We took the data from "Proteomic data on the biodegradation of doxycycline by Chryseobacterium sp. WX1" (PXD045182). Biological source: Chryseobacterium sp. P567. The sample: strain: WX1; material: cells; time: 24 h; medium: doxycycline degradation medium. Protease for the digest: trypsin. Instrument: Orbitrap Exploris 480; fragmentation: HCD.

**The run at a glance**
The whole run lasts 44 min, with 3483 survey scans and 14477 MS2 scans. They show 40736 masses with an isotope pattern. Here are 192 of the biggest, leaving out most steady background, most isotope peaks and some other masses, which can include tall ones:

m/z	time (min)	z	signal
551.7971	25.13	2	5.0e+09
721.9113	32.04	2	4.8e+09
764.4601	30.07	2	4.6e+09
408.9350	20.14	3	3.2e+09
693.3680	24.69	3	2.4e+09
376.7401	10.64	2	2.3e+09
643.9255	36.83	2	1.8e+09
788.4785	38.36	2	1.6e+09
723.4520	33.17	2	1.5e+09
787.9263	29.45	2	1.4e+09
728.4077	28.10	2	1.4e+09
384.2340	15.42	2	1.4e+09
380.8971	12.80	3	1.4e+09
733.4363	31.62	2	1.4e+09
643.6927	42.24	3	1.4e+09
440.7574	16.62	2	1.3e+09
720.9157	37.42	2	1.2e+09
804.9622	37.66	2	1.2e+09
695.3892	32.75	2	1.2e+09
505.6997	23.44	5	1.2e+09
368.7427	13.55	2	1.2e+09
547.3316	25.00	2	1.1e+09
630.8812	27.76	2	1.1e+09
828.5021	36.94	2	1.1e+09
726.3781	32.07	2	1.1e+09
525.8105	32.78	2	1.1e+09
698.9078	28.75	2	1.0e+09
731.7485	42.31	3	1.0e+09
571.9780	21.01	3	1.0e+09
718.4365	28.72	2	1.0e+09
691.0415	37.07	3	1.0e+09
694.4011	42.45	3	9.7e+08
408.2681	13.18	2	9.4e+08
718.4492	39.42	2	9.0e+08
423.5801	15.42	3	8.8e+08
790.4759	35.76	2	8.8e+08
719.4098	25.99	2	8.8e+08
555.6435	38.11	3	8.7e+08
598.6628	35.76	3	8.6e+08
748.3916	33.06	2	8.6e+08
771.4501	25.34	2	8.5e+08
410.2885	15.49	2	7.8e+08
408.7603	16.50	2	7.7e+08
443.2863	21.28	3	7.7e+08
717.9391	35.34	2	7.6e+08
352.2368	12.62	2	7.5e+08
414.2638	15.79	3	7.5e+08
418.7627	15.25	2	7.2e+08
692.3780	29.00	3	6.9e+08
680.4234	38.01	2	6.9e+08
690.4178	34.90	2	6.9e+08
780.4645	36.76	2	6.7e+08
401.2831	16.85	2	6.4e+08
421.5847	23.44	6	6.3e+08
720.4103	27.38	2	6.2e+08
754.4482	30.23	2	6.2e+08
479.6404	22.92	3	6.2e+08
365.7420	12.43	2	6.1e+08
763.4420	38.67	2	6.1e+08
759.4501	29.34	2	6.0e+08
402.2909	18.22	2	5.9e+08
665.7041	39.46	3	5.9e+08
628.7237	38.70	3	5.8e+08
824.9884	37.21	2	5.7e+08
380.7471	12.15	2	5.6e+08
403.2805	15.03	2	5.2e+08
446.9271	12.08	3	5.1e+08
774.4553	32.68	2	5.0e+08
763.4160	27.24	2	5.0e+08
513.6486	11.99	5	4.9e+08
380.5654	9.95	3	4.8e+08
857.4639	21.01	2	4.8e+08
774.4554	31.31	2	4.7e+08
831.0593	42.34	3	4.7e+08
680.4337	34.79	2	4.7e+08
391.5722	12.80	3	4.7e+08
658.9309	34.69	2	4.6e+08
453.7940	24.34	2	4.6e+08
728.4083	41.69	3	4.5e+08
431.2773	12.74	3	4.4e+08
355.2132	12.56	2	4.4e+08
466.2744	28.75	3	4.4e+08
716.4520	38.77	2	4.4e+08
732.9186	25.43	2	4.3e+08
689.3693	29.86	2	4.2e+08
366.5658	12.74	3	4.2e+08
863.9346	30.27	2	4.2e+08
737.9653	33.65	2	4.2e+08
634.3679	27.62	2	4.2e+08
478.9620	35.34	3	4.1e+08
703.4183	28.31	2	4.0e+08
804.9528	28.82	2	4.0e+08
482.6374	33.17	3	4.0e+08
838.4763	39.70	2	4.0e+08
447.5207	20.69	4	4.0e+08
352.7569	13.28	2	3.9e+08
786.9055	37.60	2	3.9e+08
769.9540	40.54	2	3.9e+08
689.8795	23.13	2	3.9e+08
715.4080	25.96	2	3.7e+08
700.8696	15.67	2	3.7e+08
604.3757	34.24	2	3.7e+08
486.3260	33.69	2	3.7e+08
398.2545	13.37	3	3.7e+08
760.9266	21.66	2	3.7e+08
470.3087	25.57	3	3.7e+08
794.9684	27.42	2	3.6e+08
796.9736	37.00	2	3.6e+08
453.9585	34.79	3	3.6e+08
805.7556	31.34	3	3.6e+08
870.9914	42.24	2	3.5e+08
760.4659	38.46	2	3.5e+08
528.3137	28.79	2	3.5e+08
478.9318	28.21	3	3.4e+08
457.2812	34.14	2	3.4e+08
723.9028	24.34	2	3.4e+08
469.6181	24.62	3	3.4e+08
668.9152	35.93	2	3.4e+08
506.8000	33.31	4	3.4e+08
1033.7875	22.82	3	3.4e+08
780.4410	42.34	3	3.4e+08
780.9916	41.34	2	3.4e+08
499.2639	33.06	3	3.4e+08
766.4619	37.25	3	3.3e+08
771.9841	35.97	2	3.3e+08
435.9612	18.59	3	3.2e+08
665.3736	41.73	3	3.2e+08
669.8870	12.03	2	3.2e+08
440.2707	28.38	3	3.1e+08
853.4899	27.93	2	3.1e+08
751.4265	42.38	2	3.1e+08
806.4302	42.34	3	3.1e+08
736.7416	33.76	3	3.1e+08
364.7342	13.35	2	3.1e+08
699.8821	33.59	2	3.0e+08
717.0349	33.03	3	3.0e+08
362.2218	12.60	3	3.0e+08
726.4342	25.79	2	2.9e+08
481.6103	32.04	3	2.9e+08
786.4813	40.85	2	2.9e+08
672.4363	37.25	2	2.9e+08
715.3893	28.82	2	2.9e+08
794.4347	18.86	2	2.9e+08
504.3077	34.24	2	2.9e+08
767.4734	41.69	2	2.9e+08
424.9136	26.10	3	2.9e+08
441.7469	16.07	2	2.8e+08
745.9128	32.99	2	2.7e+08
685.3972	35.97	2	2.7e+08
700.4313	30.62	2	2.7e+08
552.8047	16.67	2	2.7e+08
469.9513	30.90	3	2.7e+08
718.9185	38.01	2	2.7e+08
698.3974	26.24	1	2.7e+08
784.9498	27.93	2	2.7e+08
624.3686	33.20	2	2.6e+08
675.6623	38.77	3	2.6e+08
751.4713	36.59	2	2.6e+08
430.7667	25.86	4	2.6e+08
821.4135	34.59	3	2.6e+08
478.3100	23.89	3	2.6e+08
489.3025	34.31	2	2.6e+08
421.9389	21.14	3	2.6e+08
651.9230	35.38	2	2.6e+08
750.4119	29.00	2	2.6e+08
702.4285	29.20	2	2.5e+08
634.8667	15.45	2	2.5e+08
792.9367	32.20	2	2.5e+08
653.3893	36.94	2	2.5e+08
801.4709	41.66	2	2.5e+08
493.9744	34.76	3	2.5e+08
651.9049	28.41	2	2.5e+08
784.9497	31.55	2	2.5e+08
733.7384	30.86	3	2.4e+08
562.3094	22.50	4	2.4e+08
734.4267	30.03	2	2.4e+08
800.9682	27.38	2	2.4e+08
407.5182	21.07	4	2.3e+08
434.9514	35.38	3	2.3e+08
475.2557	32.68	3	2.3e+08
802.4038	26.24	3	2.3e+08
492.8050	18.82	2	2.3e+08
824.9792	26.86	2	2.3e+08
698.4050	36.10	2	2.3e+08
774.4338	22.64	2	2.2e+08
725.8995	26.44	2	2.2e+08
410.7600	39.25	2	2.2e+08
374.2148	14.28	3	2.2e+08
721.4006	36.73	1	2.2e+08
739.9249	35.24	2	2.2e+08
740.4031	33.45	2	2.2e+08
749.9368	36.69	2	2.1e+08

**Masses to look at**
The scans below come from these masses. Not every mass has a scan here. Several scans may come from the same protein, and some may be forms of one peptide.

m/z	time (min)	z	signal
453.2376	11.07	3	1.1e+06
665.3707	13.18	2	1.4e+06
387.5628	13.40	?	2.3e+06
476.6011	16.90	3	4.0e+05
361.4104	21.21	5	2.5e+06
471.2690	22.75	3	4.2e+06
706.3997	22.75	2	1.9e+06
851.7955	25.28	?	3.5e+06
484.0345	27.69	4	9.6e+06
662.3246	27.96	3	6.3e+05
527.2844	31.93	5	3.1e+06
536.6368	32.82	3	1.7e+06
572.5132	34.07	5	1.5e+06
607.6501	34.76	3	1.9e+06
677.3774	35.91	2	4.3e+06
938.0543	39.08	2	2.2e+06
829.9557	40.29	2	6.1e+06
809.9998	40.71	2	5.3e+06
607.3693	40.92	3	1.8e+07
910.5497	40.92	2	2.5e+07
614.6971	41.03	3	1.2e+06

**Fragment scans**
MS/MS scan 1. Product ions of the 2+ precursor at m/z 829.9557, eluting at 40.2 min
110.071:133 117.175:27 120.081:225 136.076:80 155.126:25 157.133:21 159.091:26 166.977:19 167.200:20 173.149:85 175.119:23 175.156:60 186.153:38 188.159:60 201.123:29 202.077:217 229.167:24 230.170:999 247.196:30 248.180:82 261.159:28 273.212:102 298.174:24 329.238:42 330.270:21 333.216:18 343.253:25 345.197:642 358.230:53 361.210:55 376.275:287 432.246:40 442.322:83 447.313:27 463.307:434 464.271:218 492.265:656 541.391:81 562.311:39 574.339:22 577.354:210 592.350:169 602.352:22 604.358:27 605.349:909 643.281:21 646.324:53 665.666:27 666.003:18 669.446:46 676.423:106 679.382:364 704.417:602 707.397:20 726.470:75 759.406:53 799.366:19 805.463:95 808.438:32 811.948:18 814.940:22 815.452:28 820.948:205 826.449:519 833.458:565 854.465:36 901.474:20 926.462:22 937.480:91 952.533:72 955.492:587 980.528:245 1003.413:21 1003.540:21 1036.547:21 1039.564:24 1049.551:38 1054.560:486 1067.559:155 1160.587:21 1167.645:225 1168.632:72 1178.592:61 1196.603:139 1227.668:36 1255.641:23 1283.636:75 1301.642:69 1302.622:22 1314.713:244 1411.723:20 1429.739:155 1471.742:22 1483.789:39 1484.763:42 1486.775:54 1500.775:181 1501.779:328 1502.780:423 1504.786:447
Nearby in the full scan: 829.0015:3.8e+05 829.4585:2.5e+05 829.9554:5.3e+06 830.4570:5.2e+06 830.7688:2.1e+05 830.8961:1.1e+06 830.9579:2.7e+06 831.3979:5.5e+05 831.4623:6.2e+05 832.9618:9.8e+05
Leading candidate: [+229.1629]-DFLVEFSESK[+229.1629] (secure)
Protein: Uncharacterized protein (EU348_03280, A0A411DIZ5, Chryseobacterium indologenes)
Peak labels: 120.081 -> immonium F, 230.170 -> tag ion, 261.159 -> int(FL), 345.197 -> b1, 376.275 -> y1, 463.307 -> y2, 464.271 -> a2, 492.265 -> b2, 574.339 -> y3-H2O, 577.354 -> a3, 592.350 -> y3, 605.349 -> b3, 676.423 -> a4, 679.382 -> y4, 704.417 -> b4, 805.463 -> a5, 808.438 -> y5-H2O, 815.452 -> b5-H2O, 820.948 -> prec-H2O^2, 826.449 -> y5, 833.458 -> b5, 937.480 -> y6-H2O, 952.533 -> a6, 955.492 -> y6, 980.528 -> b6, 1036.547 -> y7-H2O, 1039.564 -> a7, 1049.551 -> b7-H2O, 1054.560 -> y7, 1067.559 -> b7, 1167.645 -> y8, 1178.592 -> b8-H2O, 1196.603 -> b8, 1255.641 -> a9, 1283.636 -> b9, 1314.713 -> y9

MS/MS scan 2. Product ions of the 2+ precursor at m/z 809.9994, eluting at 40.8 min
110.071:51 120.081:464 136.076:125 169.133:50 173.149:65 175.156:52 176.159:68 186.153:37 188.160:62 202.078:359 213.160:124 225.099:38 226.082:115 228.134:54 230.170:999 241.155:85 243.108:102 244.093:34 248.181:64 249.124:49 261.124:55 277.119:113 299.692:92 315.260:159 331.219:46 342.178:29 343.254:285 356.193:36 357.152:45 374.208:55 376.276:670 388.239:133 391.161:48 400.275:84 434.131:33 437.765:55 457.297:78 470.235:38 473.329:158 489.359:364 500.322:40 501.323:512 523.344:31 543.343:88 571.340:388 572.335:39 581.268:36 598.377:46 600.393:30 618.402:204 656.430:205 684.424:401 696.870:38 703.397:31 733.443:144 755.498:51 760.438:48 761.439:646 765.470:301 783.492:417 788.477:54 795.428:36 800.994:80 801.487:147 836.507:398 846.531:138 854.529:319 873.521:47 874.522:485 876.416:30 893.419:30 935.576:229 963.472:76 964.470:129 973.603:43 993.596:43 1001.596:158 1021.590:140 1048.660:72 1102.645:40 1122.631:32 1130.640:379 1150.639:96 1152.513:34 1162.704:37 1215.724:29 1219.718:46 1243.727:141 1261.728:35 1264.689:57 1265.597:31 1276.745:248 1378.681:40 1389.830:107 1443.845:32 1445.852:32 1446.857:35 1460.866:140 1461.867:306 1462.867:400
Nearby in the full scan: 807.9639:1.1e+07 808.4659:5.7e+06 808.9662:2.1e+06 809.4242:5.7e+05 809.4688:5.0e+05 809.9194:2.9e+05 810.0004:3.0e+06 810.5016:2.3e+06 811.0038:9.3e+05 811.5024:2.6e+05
Leading candidate: [+229.1629]-LGGNIVAFEIK[+229.1629] (secure)
Protein: O-succinylhomoserine sulfhydrylase (metZ, A0A411DNI0, Chryseobacterium indologenes)
Peak labels: 120.081 -> immonium F, 213.160 -> int(IV), 228.134 -> int(NI), 230.170 -> tag ion, 249.124 -> int(FE-CO), 277.119 -> int(FE), 315.260 -> a1, 342.178 -> int(GGNI), 343.254 -> b1, 376.276 -> y1, 400.275 -> b2, 457.297 -> b3, 489.359 -> y2, 543.343 -> a4, 571.340 -> b4, 600.393 -> y3-H2O, 618.402 -> y3, 656.430 -> a5, 684.424 -> b5, 755.498 -> a6, 765.470 -> y4, 783.492 -> b6, 800.994 -> prec-H2O^2, 801.487 -> prec-NH3^2, 836.507 -> y5, 854.529 -> b7, 935.576 -> y6, 973.603 -> a8, 1001.596 -> b8, 1048.660 -> y7, 1102.645 -> a9, 1130.640 -> b9, 1162.704 -> y8, 1215.724 -> a10, 1219.718 -> y9, 1243.727 -> b10, 1276.745 -> y10

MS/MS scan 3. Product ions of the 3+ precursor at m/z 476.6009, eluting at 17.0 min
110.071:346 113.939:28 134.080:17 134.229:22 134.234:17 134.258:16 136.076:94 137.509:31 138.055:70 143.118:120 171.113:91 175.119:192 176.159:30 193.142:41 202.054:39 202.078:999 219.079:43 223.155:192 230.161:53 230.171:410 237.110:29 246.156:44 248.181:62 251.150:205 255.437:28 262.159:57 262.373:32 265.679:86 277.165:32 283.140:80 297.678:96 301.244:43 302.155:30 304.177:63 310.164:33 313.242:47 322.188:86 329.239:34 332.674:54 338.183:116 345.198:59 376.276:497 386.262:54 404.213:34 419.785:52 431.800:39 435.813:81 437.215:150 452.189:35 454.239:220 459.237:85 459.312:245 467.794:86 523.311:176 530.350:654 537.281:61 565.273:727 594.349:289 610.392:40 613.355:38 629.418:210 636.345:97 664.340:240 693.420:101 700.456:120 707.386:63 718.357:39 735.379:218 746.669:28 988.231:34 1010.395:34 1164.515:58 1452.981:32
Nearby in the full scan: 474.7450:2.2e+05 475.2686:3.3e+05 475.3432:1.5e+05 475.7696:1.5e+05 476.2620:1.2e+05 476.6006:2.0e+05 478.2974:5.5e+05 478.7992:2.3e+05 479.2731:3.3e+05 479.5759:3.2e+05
Leading candidate: HIADQVAVAM[+15.9949]K[+229.1629] (secure)
Protein: Glutamine synthetase type III (EU348_18090, A0A411DRI2, Chryseobacterium indologenes)
Peak labels: 110.071 -> immonium H, 143.118 -> int(VA-CO), 171.113 -> int(VA), 219.079 -> int(AM[+15.9949]), 223.155 -> a2, 230.161 -> y2-CH4SO^2, 230.171 -> tag ion, 251.150 -> b2, 262.159 -> y2^2, 265.679 -> y3-CH4SO^2, 283.140 -> b5^2, 297.678 -> y3^2, 304.177 -> b3-H2O, 322.188 -> b3, 332.674 -> b6^2, 376.276 -> y1, 437.215 -> b4, 459.312 -> y2-CH4SO, 523.311 -> y2, 530.350 -> y3-CH4SO, 537.281 -> a5, 565.273 -> b5, 594.349 -> y3, 629.418 -> y4-CH4SO, 636.345 -> a6, 664.340 -> b6, 693.420 -> y4, 700.456 -> y5-CH4SO, 707.386 -> a7, 718.357 -> b7-NH3, 735.379 -> b7

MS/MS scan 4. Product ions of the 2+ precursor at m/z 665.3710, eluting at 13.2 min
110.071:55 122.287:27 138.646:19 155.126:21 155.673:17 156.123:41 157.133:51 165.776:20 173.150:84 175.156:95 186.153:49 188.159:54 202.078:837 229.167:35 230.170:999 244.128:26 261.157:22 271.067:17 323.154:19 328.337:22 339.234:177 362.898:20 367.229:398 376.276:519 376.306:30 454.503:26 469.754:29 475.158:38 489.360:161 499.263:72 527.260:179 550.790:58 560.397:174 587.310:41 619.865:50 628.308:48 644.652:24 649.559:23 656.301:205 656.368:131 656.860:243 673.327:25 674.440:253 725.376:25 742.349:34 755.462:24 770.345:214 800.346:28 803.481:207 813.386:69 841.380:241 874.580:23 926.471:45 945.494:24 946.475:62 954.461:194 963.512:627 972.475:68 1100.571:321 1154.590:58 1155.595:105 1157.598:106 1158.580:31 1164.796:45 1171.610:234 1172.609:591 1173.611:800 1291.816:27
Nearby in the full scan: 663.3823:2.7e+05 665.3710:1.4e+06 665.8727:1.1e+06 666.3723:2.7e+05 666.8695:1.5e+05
Leading candidate: [+229.1629]-HC[+57.0215]ENALK[+229.1629] (secure)
Protein: O-succinylhomoserine sulfhydrylase (metZ, A0A411DNI0, Chryseobacterium indologenes)
Peak labels: 110.071 -> immonium H, 230.170 -> tag ion, 339.234 -> a1, 367.229 -> b1, 376.276 -> y1, 475.158 -> int(C[+57.0215]ENA), 489.360 -> y2, 499.263 -> a2, 527.260 -> b2, 560.397 -> y3, 628.308 -> a3, 656.301 -> b3, 656.368 -> prec-H2O^2, 656.860 -> prec-NH3^2, 674.440 -> y4, 742.349 -> a4, 770.345 -> b4, 803.481 -> y5, 813.386 -> a5, 841.380 -> b5, 926.471 -> a6, 945.494 -> y6-H2O, 954.461 -> b6, 963.512 -> y6

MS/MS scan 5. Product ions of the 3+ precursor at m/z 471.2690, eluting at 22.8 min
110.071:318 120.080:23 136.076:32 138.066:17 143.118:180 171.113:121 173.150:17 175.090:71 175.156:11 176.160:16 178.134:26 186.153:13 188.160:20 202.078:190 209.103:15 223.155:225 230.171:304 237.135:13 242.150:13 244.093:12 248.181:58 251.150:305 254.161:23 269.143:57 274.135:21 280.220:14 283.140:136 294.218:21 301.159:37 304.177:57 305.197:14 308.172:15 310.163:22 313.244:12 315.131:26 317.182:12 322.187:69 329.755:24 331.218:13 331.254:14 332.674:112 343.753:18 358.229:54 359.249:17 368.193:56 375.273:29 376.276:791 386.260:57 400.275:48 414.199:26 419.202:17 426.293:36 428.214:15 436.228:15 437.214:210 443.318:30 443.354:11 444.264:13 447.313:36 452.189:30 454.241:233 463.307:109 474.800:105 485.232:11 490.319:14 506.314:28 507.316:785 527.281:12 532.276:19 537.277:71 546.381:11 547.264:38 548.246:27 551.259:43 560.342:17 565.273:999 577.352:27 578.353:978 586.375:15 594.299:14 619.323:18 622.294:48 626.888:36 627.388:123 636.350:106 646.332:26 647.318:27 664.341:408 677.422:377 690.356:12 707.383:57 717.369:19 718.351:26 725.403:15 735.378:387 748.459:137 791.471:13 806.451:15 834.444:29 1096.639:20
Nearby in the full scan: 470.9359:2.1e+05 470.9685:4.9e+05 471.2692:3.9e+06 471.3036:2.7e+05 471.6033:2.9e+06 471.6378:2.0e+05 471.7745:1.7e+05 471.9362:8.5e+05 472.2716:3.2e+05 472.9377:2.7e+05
Against scan 3, the neutral mass is about 16.00 Da lighter. Shared peaks include scan 3's b3, b4, b5, b5^2, b6, b6^2, b7 and y1. Shifted by that mass, divided by the ion's charge: that scan's y2 to 507.316, y2^2 to 254.161, y3 to 578.353, y4 to 677.422.
Leading candidate: HIADQVAVAMK[+229.1629] (secure)
Protein: Glutamine synthetase type III (EU348_18090, A0A411DRI2, Chryseobacterium indologenes)
Peak labels: 110.071 -> immonium H, 143.118 -> int(VA-CO), 171.113 -> int(VA), 223.155 -> a2, 230.171 -> tag ion, 242.150 -> int(AVA), 244.093 -> int(DQ), 251.150 -> b2, 254.161 -> y2^2, 274.135 -> b5-H2O^2, 283.140 -> b5^2, 304.177 -> b3-H2O, 315.131 -> int(ADQ), 322.187 -> b3, 332.674 -> b6^2, 359.249 -> y1-NH3, 368.193 -> b7^2, 376.276 -> y1, 414.199 -> int(ADQV), 419.202 -> b4-H2O, 428.214 -> int(IADQ), 437.214 -> b4, 507.316 -> y2, 537.277 -> a5, 547.264 -> b5-H2O, 548.246 -> b5-NH3, 560.342 -> y3-H2O, 565.273 -> b5, 578.353 -> y3, 636.350 -> a6, 646.332 -> b6-H2O, 647.318 -> b6-NH3, 664.341 -> b6, 677.422 -> y4, 707.383 -> a7, 717.369 -> b7-H2O, 718.351 -> b7-NH3, 735.378 -> b7, 748.459 -> y5, 806.451 -> a8, 834.444 -> b8

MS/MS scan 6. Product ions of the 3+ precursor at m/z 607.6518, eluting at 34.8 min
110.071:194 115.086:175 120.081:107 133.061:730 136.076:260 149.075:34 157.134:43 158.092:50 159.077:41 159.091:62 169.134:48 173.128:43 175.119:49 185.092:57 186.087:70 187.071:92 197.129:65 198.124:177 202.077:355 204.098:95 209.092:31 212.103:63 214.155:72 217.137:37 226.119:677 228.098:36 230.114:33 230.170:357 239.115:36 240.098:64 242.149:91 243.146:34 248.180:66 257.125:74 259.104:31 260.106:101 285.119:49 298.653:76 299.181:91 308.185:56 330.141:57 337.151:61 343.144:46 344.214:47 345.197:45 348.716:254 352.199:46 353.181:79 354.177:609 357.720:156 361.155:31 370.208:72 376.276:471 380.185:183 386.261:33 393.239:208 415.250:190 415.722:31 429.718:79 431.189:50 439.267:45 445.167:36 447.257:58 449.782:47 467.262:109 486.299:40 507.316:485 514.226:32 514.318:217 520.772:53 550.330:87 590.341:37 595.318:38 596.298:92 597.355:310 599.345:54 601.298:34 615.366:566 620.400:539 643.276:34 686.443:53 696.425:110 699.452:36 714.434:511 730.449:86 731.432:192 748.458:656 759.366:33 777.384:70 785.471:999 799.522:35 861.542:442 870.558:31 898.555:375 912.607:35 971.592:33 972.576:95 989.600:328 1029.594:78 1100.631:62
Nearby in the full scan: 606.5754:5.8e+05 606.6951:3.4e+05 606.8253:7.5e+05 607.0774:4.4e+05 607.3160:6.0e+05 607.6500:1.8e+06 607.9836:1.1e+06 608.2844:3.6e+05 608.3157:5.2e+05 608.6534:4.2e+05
Leading candidate: [+229.1629]-NAVTVAIMQTTGSNAN (secure)
Protein: Efflux RND transporter permease subunit (EU348_18560, A0A411DRR7, Chryseobacterium indologenes)
Peak labels: 133.061 -> y1, 186.087 -> y2-H2O, 187.071 -> y2-NH3, 204.098 -> y2, 230.170 -> tag ion, 259.104 -> int(GSN), 330.141 -> int(GSNA), 343.144 -> int(MQT-H2O), 344.214 -> b1, 361.155 -> int(MQT), 415.250 -> b2, 445.167 -> y5-NH3, 514.318 -> b3, 597.355 -> b4-H2O, 615.366 -> b4, 686.443 -> a5, 696.425 -> b5-H2O, 714.434 -> b5, 785.471 -> b6, 870.558 -> a7, 898.555 -> b7, 1029.594 -> b8

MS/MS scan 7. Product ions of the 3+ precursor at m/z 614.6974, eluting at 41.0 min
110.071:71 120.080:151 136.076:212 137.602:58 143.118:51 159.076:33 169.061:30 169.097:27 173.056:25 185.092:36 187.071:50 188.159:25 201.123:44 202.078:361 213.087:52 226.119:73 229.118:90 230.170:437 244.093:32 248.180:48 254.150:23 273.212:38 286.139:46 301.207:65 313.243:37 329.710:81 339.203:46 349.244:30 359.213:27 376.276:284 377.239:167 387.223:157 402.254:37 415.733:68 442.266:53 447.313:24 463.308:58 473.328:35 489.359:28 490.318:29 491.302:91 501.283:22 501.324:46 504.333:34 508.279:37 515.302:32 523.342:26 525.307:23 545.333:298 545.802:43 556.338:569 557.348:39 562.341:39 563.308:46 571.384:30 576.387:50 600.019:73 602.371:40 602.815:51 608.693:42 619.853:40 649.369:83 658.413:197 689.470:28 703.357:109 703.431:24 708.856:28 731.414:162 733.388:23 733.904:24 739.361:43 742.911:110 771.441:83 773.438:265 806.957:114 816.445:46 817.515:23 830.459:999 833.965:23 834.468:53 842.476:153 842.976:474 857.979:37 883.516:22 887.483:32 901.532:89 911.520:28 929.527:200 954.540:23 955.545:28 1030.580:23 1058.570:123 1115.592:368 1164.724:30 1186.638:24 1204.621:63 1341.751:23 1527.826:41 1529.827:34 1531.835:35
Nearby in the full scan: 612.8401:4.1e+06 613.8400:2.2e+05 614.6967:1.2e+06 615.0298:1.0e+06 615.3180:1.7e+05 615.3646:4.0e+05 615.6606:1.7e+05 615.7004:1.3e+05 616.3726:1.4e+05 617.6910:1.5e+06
Leading candidate: not identified

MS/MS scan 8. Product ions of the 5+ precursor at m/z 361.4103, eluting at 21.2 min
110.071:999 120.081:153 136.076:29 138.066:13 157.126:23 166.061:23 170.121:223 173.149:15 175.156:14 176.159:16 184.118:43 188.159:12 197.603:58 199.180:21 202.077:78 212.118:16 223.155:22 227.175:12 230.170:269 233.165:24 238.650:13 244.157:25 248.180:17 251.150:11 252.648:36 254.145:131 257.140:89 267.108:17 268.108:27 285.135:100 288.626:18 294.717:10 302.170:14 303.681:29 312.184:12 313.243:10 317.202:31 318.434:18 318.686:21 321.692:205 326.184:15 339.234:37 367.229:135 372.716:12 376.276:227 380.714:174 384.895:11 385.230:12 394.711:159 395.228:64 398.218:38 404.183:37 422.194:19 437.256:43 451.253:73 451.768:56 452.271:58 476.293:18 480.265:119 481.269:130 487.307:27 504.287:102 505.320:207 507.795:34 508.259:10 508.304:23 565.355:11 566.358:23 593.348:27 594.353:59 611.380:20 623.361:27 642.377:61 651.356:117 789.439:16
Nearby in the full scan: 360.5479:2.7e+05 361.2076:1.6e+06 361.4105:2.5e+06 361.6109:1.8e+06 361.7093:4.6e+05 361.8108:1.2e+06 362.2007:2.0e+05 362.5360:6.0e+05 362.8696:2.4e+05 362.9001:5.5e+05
Leading candidate: [+229.1629]-HHFHILFHEK[+229.1629] (secure)
Protein: Glutamine synthetase type III (EU348_18090, A0A411DRI2, Chryseobacterium indologenes)
Peak labels: 110.071 -> immonium H, 120.081 -> immonium F, 184.118 -> b1^2, 199.180 -> int(IL-CO), 223.155 -> int(HI-CO), 227.175 -> int(IL), 230.170 -> tag ion, 244.157 -> y2-H2O^2, 251.150 -> int(HI), 252.648 -> b2^2, 257.140 -> int(HF-CO), 267.108 -> int(HE), 285.135 -> int(HF), 321.692 -> y3^2, 326.184 -> b3^2, 339.234 -> a1, 367.229 -> b1, 376.276 -> y1, 384.895 -> y7^3, 385.230 -> y7^3 isotope, 394.711 -> b4^2, 395.228 -> y4^2, 398.218 -> int(FHI), 422.194 -> int(HFH), 451.253 -> b5^2, 451.768 -> y5^2, 452.271 -> y5^2 isotope, 476.293 -> a2, 487.307 -> y2-H2O, 504.287 -> b2, 505.320 -> y2, 507.795 -> b6^2, 623.361 -> a3, 642.377 -> y3, 651.356 -> b3, 789.439 -> y4

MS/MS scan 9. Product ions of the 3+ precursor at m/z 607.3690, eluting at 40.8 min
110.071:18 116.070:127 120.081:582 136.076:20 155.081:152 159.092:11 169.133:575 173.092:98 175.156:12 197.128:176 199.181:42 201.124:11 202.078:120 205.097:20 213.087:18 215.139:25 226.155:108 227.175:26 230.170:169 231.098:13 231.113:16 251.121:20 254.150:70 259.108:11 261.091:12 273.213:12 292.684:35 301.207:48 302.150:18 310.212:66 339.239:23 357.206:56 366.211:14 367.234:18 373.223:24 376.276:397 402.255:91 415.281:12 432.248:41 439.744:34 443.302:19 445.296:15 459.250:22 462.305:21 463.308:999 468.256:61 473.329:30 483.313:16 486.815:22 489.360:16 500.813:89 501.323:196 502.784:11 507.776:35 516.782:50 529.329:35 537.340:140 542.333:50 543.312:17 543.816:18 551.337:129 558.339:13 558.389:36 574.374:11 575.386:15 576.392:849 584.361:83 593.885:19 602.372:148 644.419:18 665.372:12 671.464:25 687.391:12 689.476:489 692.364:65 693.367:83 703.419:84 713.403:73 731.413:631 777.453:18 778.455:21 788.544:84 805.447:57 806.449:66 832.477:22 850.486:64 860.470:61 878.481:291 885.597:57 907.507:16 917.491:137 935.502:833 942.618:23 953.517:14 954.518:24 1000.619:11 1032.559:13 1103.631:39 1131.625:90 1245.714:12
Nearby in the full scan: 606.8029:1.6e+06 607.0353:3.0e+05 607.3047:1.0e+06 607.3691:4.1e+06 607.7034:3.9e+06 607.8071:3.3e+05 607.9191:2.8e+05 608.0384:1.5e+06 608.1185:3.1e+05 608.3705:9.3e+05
Leading candidate: [+229.1629]-ATVTEFGPVLLSK[+229.1629] (secure)
Protein: DUF853 family protein (EG352_14145, A0AAD0YUZ5, Chryseobacterium indologenes)
Peak labels: 120.081 -> immonium F, 155.081 -> int(GP), 169.133 -> int(PV-CO), 197.128 -> int(PV), 199.181 -> int(LL-CO), 201.124 -> int(TV), 205.097 -> int(FG), 213.087 -> int(TE-H2O), 227.175 -> int(LL), 230.170 -> tag ion, 231.098 -> int(TE), 254.150 -> int(GPV), 273.213 -> a1, 301.207 -> b1, 302.150 -> int(FGP), 310.212 -> int(PVL), 367.234 -> int(GPVL), 376.276 -> y1, 402.255 -> b2, 443.302 -> y6^2, 445.296 -> y2-H2O, 463.308 -> y2, 473.329 -> a3, 483.313 -> b3-H2O, 501.323 -> b3, 574.374 -> a4, 576.392 -> y3, 584.361 -> b4-H2O, 602.372 -> b4, 671.464 -> y4-H2O, 689.476 -> y4, 703.419 -> a5, 713.403 -> b5-H2O, 731.413 -> b5, 788.544 -> y5, 850.486 -> a6, 860.470 -> b6-H2O, 878.481 -> b6, 885.597 -> y6, 907.507 -> a7, 917.491 -> b7-H2O, 935.502 -> b7, 942.618 -> y7, 1032.559 -> b8, 1103.631 -> a9, 1131.625 -> b9

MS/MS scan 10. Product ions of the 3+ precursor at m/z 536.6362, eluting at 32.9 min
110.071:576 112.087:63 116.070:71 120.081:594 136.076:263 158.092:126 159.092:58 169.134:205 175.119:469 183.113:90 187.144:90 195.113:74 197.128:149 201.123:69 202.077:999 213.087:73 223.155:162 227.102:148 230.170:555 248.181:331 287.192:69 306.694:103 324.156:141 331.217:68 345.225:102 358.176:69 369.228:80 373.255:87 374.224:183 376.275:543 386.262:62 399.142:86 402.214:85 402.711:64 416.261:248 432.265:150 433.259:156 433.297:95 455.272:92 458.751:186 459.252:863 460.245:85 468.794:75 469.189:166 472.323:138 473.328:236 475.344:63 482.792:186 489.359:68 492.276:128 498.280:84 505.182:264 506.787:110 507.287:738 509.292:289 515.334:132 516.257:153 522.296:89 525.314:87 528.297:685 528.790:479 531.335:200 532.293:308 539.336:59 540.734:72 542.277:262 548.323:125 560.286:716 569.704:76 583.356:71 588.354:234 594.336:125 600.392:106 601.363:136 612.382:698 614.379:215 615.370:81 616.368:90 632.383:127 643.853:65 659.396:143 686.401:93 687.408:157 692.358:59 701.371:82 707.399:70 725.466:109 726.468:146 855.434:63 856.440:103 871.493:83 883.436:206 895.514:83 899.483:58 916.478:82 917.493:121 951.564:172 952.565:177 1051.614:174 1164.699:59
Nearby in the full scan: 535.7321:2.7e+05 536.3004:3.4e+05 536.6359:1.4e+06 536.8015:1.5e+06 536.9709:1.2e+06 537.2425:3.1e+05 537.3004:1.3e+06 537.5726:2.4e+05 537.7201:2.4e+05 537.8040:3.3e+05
Leading candidate: [+229.1629]-GDGTPPELPVAGLR (probable)
Peak labels: 112.087 -> immonium R-NH3, 158.092 -> y1-NH3, 175.119 -> y1, 230.170 -> tag ion, 287.192 -> b1, 306.694 -> y6^2, 345.225 -> y3, 374.224 -> a2, 402.214 -> b2, 416.261 -> y4, 515.334 -> y5, 532.293 -> a4, 542.277 -> b4-H2O, 560.286 -> b4, 612.382 -> y6, 725.466 -> y7, 883.436 -> b7, 951.564 -> y9, 952.565 -> y9 isotope

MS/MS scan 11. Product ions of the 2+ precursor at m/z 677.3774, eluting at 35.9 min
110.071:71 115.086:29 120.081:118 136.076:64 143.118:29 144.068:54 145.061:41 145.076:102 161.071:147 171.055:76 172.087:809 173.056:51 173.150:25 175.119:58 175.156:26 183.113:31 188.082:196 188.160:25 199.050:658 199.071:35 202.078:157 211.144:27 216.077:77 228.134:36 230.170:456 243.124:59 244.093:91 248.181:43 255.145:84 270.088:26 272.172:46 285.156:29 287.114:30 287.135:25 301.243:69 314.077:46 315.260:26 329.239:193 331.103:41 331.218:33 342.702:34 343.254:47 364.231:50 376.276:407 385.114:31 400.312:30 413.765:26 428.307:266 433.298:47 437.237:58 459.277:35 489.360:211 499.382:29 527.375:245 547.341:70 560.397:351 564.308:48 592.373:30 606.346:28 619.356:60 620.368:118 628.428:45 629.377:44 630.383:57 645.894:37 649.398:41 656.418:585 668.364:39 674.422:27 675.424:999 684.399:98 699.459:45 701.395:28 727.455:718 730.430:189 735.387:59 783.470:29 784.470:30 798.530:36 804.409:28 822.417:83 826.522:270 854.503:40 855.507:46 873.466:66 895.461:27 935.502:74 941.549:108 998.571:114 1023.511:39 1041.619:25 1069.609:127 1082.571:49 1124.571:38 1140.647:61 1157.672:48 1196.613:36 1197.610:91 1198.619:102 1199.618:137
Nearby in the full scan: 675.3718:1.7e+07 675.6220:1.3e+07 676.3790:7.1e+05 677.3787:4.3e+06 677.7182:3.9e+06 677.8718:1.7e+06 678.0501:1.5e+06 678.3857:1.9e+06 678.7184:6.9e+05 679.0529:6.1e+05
Leading candidate: [+229.1629]-TQFESLFPR (probable)
Protein: Magnesium chelatase (EU348_07425, A0A411DKW5, Chryseobacterium indologenes)
Peak labels: 120.081 -> immonium F, 175.119 -> y1, 230.170 -> tag ion, 255.145 -> y2-NH3, 272.172 -> y2, 331.218 -> b1, 459.277 -> b2, 606.346 -> b3, 619.356 -> y5, 668.364 -> prec-H2O^2, 735.387 -> b4, 804.409 -> b5-H2O, 822.417 -> b5, 895.461 -> y7, 935.502 -> b6, 1082.571 -> b7

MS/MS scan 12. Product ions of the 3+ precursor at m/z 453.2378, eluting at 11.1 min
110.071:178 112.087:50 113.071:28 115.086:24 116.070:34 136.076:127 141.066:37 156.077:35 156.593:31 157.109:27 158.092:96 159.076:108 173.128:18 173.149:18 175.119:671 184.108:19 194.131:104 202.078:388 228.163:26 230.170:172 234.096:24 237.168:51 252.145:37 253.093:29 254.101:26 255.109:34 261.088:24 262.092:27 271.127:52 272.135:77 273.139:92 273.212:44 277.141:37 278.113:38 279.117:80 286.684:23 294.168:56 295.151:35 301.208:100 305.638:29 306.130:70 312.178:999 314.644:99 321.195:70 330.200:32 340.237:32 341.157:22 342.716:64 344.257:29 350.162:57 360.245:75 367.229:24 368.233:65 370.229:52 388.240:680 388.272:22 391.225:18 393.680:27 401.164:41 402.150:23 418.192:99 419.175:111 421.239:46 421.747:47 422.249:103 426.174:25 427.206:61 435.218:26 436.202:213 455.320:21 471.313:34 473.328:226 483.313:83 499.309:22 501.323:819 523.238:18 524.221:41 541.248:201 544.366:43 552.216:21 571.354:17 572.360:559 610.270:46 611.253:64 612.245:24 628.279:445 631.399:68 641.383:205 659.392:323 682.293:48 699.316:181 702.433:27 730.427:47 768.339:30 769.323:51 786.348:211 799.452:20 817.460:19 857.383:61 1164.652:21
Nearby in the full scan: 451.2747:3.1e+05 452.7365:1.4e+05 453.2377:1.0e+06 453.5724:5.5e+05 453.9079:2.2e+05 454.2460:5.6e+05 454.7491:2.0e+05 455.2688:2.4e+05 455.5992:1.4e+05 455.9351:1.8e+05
Leading candidate: [+229.1629]-ASIASASNDHR (secure)
Protein: Glutamine synthetase type III (EU348_18090, A0A411DRI2, Chryseobacterium indologenes)
Peak labels: 110.071 -> immonium H, 112.087 -> immonium R-NH3, 141.066 -> int(AS-H2O), 156.593 -> y2^2, 157.109 -> y1-H2O, 158.092 -> y1-NH3, 159.076 -> int(AS), 175.119 -> y1, 230.170 -> tag ion, 253.093 -> int(DH), 271.127 -> y4^2, 273.212 -> a1, 294.168 -> y2-H2O, 295.151 -> y2-NH3, 301.208 -> b1, 305.638 -> y5-H2O^2, 306.130 -> y5-NH3^2, 312.178 -> y2, 314.644 -> y5^2, 341.157 -> y6-H2O^2, 350.162 -> y6^2, 360.245 -> a2, 370.229 -> b2-H2O, 388.240 -> b2, 393.680 -> y7^2, 427.206 -> y3, 473.328 -> a3, 483.313 -> b3-H2O, 501.323 -> b3, 523.238 -> y4-H2O, 524.221 -> y4-NH3, 541.248 -> y4, 544.366 -> a4, 572.360 -> b4, 610.270 -> y5-H2O, 611.253 -> y5-NH3, 628.279 -> y5, 631.399 -> a5, 641.383 -> b5-H2O, 659.392 -> b5, 682.293 -> y6-NH3, 699.316 -> y6, 702.433 -> a6, 730.427 -> b6, 768.339 -> y7-H2O, 769.323 -> y7-NH3, 786.348 -> y7, 799.452 -> b7-H2O, 817.460 -> b7, 857.383 -> y8

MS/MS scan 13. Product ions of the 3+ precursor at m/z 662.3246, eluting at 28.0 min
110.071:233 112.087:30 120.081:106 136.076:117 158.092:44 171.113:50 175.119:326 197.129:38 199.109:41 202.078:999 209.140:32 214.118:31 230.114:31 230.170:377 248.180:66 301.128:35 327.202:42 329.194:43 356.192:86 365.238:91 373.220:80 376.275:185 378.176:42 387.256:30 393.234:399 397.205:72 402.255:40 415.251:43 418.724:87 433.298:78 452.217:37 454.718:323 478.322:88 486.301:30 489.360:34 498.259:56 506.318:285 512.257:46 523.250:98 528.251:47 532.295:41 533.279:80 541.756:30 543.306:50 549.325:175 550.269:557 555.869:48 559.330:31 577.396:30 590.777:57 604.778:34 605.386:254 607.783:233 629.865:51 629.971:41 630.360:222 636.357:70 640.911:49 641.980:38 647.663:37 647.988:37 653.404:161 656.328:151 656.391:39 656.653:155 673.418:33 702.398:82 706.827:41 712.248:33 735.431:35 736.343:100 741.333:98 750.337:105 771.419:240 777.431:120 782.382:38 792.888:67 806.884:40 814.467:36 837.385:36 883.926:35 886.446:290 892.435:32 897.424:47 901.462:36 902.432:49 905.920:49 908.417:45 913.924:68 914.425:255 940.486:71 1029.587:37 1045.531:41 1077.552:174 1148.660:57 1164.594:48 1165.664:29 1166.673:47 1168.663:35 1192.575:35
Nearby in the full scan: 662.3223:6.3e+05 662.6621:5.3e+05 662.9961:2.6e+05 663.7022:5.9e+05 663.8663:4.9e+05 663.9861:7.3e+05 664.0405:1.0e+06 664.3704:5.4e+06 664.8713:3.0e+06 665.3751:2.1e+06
Leading candidate: [+229.1629]-GQQLDDHYFGSIPTR and a sodium ion in place of a proton (+21.982 Da), position not fixed by the fragments (probable)
Protein: Glutamine synthetase type III (EU348_18090, A0A411DRI2, Chryseobacterium indologenes)
Peak labels: 110.071 -> immonium H, 112.087 -> immonium R-NH3, 120.081 -> immonium F, 136.076 -> immonium Y, 158.092 -> y1-NH3, 175.119 -> y1, 230.170 -> tag ion, 356.192 -> y3-NH3, 373.220 -> y3, 387.256 -> a2, 415.251 -> b2, 486.301 -> y4, 523.250 -> b7^2, 543.306 -> b3, 604.778 -> b8^2, 607.783 -> y10^2, 630.360 -> y6, 656.328 -> prec-H2O^3, 656.391 -> b4, 656.653 -> prec-NH3^3, 706.827 -> b10^2, 741.333 -> b11-H2O^2, 750.337 -> b11^2, 771.419 -> b5, 777.431 -> y7, 806.884 -> b12^2, 897.424 -> b14-NH3^2, 905.920 -> b14^2, 908.417 -> b6, 940.486 -> y8, 1077.552 -> y9

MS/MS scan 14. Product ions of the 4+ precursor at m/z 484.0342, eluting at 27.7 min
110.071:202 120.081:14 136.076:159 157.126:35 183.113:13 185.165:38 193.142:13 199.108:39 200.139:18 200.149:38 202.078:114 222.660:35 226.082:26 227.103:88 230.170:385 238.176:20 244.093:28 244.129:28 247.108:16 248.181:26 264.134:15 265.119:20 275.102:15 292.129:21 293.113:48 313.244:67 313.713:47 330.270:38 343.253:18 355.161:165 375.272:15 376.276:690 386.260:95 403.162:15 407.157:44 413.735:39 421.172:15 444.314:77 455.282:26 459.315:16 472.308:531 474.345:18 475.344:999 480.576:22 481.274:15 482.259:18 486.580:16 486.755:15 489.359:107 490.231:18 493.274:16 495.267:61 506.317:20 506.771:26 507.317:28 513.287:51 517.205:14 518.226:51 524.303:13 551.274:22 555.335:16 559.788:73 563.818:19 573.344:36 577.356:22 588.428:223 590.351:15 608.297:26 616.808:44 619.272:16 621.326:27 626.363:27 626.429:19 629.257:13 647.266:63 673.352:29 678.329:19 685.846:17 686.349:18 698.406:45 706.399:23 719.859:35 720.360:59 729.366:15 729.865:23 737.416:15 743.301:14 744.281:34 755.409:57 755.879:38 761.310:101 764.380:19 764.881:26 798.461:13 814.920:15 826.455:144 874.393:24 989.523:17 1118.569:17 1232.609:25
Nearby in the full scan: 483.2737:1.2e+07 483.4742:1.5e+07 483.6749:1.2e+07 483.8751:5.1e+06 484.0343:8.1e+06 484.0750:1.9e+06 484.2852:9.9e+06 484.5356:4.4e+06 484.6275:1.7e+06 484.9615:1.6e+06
Leading candidate: NK[+229.1629]PEQYENIIVK[+229.1629] (secure)
Protein: Efflux RND transporter permease subunit (EU348_18560, A0A411DRR7, Chryseobacterium indologenes)
Peak labels: 136.076 -> immonium Y, 199.108 -> int(PE-CO), 226.082 -> int(EN-H2O), 227.103 -> int(PE), 230.170 -> tag ion, 238.176 -> y2^2, 244.093 -> int(EN), 264.134 -> int(QY-CO), 265.119 -> int(YE-CO), 275.102 -> int(YE-H2O), 292.129 -> int(QY), 293.113 -> int(YE), 355.161 -> int(PEQ), 376.276 -> y1, 403.162 -> int(EQY-H2O), 407.157 -> int(YEN), 413.735 -> b5^2, 421.172 -> int(EQY), 444.314 -> a2, 455.282 -> b2-NH3, 472.308 -> b2, 475.344 -> y2, 486.755 -> b6-NH3^2, 495.267 -> b6^2, 518.226 -> int(PEQY), 551.274 -> b7-NH3^2, 559.788 -> b7^2, 588.428 -> y3, 608.297 -> b8-NH3^2, 616.808 -> b8^2, 647.266 -> int(PEQYE), 673.352 -> b9^2, 698.406 -> b4, 761.310 -> int(PEQYEN), 826.455 -> b5, 989.523 -> b6, 1118.569 -> b7, 1232.609 -> b8

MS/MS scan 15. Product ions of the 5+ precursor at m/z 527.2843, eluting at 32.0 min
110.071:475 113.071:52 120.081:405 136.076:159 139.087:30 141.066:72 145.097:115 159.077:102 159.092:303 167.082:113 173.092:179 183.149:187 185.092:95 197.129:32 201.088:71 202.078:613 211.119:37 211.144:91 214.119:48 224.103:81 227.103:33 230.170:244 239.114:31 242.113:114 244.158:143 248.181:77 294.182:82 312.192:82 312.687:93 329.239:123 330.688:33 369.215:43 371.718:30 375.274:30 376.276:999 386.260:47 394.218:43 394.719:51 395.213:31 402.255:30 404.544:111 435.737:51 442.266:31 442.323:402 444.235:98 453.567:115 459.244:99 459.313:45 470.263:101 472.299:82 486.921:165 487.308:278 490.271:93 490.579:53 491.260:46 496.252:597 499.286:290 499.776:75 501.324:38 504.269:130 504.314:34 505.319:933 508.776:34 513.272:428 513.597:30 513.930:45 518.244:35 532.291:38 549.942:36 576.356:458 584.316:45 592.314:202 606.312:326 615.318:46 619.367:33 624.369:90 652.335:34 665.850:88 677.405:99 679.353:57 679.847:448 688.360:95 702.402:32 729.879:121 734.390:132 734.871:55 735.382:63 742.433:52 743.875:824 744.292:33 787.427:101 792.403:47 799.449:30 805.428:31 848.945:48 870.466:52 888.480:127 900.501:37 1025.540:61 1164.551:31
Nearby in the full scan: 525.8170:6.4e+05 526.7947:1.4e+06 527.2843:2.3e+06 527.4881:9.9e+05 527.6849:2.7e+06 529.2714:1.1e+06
Leading candidate: [+229.1629]-GVTHYTHWFQPLTGTTAEK[+229.1629] (secure)
Protein: Glutamine synthetase type III (EU348_18090, A0A411DRI2, Chryseobacterium indologenes)
Peak labels: 110.071 -> immonium H, 120.081 -> immonium F, 136.076 -> immonium Y, 141.066 -> int(TG-H2O), 145.097 -> int(TA-CO), 159.077 -> int(TG), 159.092 -> immonium W, 173.092 -> int(TA), 183.149 -> int(PL-CO), 201.088 -> int(AE), 211.119 -> int(TH-CO), 211.144 -> int(PL), 230.170 -> tag ion, 239.114 -> int(TH), 244.158 -> y2-H2O^2, 294.182 -> int(PLT-H2O), 312.192 -> int(PLT), 312.687 -> b4^2, 330.688 -> y4-NH3^2, 369.215 -> int(PLTG), 376.276 -> y1, 386.260 -> b2, 394.218 -> b5^2, 404.544 -> b8^3, 435.737 -> b6-H2O^2, 453.567 -> b9^3, 459.313 -> a3, 470.263 -> int(PLTGT), 487.308 -> b3, 496.252 -> b10^3, 504.269 -> b7-H2O^2, 505.319 -> y2, 513.272 -> b7^2, 576.356 -> y3, 606.312 -> b8^2, 624.369 -> b4, 677.405 -> y4, 679.847 -> b9^2, 734.871 -> b10-H2O^2, 743.875 -> b10^2, 787.427 -> b5, 792.403 -> b11^2, 848.945 -> b12^2, 870.466 -> b6-H2O, 888.480 -> b6, 1025.540 -> b7

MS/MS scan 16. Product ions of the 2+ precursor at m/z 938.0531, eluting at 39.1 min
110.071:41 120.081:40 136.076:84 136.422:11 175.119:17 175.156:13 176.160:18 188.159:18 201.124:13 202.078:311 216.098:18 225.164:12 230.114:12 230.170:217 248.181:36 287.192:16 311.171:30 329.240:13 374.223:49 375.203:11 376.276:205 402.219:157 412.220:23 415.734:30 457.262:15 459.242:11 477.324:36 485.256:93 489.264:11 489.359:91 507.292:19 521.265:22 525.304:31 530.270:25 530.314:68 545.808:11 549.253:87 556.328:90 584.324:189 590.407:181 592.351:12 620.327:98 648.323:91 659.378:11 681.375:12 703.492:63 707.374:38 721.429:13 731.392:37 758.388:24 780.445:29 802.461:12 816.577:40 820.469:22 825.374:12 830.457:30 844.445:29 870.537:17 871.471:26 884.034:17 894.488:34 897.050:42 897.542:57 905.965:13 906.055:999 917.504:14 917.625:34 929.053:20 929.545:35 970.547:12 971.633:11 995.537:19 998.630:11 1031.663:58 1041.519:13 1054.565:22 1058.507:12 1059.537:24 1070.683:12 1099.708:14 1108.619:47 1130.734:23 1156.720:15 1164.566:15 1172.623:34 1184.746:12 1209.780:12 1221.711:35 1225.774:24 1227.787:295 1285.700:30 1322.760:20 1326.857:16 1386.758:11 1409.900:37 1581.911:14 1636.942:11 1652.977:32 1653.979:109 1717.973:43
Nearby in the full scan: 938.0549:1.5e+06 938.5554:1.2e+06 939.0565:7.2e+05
Leading candidate: [+229.1629]-GDM[+15.9949]VPVNTLITLK[+229.1629] (secure)
Protein: Efflux RND transporter permease subunit (EU348_18560, A0A411DRR7, Chryseobacterium indologenes)
Peak labels: 230.170 -> tag ion, 287.192 -> b1, 311.171 -> int(PVN), 374.223 -> a2, 376.276 -> y1, 402.219 -> b2, 412.220 -> int(PVNT), 485.256 -> b3-CH4SO, 489.359 -> y2, 521.265 -> a3, 525.304 -> int(PVNTL), 549.253 -> b3, 584.324 -> b4-CH4SO, 590.407 -> y3, 620.327 -> a4, 648.323 -> b4, 681.375 -> b5-CH4SO, 703.492 -> y4, 780.445 -> b6-CH4SO, 816.577 -> y5, 844.445 -> b6, 894.488 -> b7-CH4SO, 906.055 -> prec-CH4SO^2, 917.625 -> y6, 929.053 -> prec-H2O^2, 929.545 -> prec-NH3^2, 995.537 -> b8-CH4SO, 1031.663 -> y7, 1041.519 -> b8-H2O, 1059.537 -> b8, 1108.619 -> b9-CH4SO, 1130.734 -> y8, 1172.623 -> b9, 1209.780 -> y9-H2O, 1221.711 -> b10-CH4SO, 1227.787 -> y9, 1285.700 -> b10, 1322.760 -> b11-CH4SO, 1326.857 -> y10, 1386.758 -> b11, 1409.900 -> y11-CH4SO

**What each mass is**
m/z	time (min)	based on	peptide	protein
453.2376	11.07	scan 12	[+229.1629]-ASIASASNDHR	Glutamine synthetase type III (A0A411DRI2)
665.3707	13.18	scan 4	[+229.1629]-HC[+57.0215]ENALK[+229.1629]	metZ
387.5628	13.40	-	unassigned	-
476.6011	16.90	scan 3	HIADQVAVAM[+15.9949]K[+229.1629]	Glutamine synthetase type III (A0A411DRI2)
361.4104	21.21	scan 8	[+229.1629]-HHFHILFHEK[+229.1629]	Glutamine synthetase type III (A0A411DRI2)
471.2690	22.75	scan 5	HIADQVAVAMK[+229.1629]	Glutamine synthetase type III (A0A411DRI2)
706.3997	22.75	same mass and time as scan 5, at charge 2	HIADQVAVAMK[+229.1629]	Glutamine synthetase type III (A0A411DRI2)
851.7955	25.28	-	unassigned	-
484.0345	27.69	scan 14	NK[+229.1629]PEQYENIIVK[+229.1629]	Efflux RND transporter permease subunit (A0A411DRR7)
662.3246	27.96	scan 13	[+229.1629]-GQQLDDHYFGSIPTR and a sodium ion in place of a proton (+21.982 Da), position not fixed by the fragments	Glutamine synthetase type III (A0A411DRI2)
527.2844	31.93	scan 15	[+229.1629]-GVTHYTHWFQPLTGTTAEK[+229.1629]	Glutamine synthetase type III (A0A411DRI2)
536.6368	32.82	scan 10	[+229.1629]-GDGTPPELPVAGLR	-
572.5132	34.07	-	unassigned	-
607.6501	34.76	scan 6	[+229.1629]-NAVTVAIMQTTGSNAN	Efflux RND transporter permease subunit (A0A411DRR7)
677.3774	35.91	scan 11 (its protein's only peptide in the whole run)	[+229.1629]-TQFESLFPR	Magnesium chelatase (A0A411DKW5) (rests on one peptide)
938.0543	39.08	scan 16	[+229.1629]-GDM[+15.9949]VPVNTLITLK[+229.1629]	Efflux RND transporter permease subunit (A0A411DRR7)
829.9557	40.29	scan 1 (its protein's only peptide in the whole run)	[+229.1629]-DFLVEFSESK[+229.1629]	Uncharacterized protein (A0A411DIZ5) (rests on one peptide)
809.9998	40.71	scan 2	[+229.1629]-LGGNIVAFEIK[+229.1629]	metZ
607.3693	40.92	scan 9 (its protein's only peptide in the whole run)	[+229.1629]-ATVTEFGPVLLSK[+229.1629]	DUF853 family protein (A0AAD0YUZ5) (rests on one peptide)
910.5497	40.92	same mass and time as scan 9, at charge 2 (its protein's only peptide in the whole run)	[+229.1629]-ATVTEFGPVLLSK[+229.1629]	DUF853 family protein (A0AAD0YUZ5) (rests on one peptide)
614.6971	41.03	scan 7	unassigned	-

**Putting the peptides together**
- Scans 2 and 4: 2 peptides of O-succinylhomoserine sulfhydrylase (metZ, A0A411DNI0, Chryseobacterium indologenes). These scans cover residues 260-266 and 300-310 of its 386 residues.
- Scans 3, 5, 8, 12, 13 and 15: 5 peptides of Glutamine synthetase type III (EU348_18090, A0A411DRI2, Chryseobacterium indologenes). These scans cover residues 68-78, 85-103, 249-263, 324-333 and 390-400 of its 731 residues.
- Scans 6, 14 and 16: 3 peptides of Efflux RND transporter permease subunit (EU348_18560, A0A411DRR7, Chryseobacterium indologenes). These scans cover residues 240-251, 283-298 and 795-807 of its 1052 residues.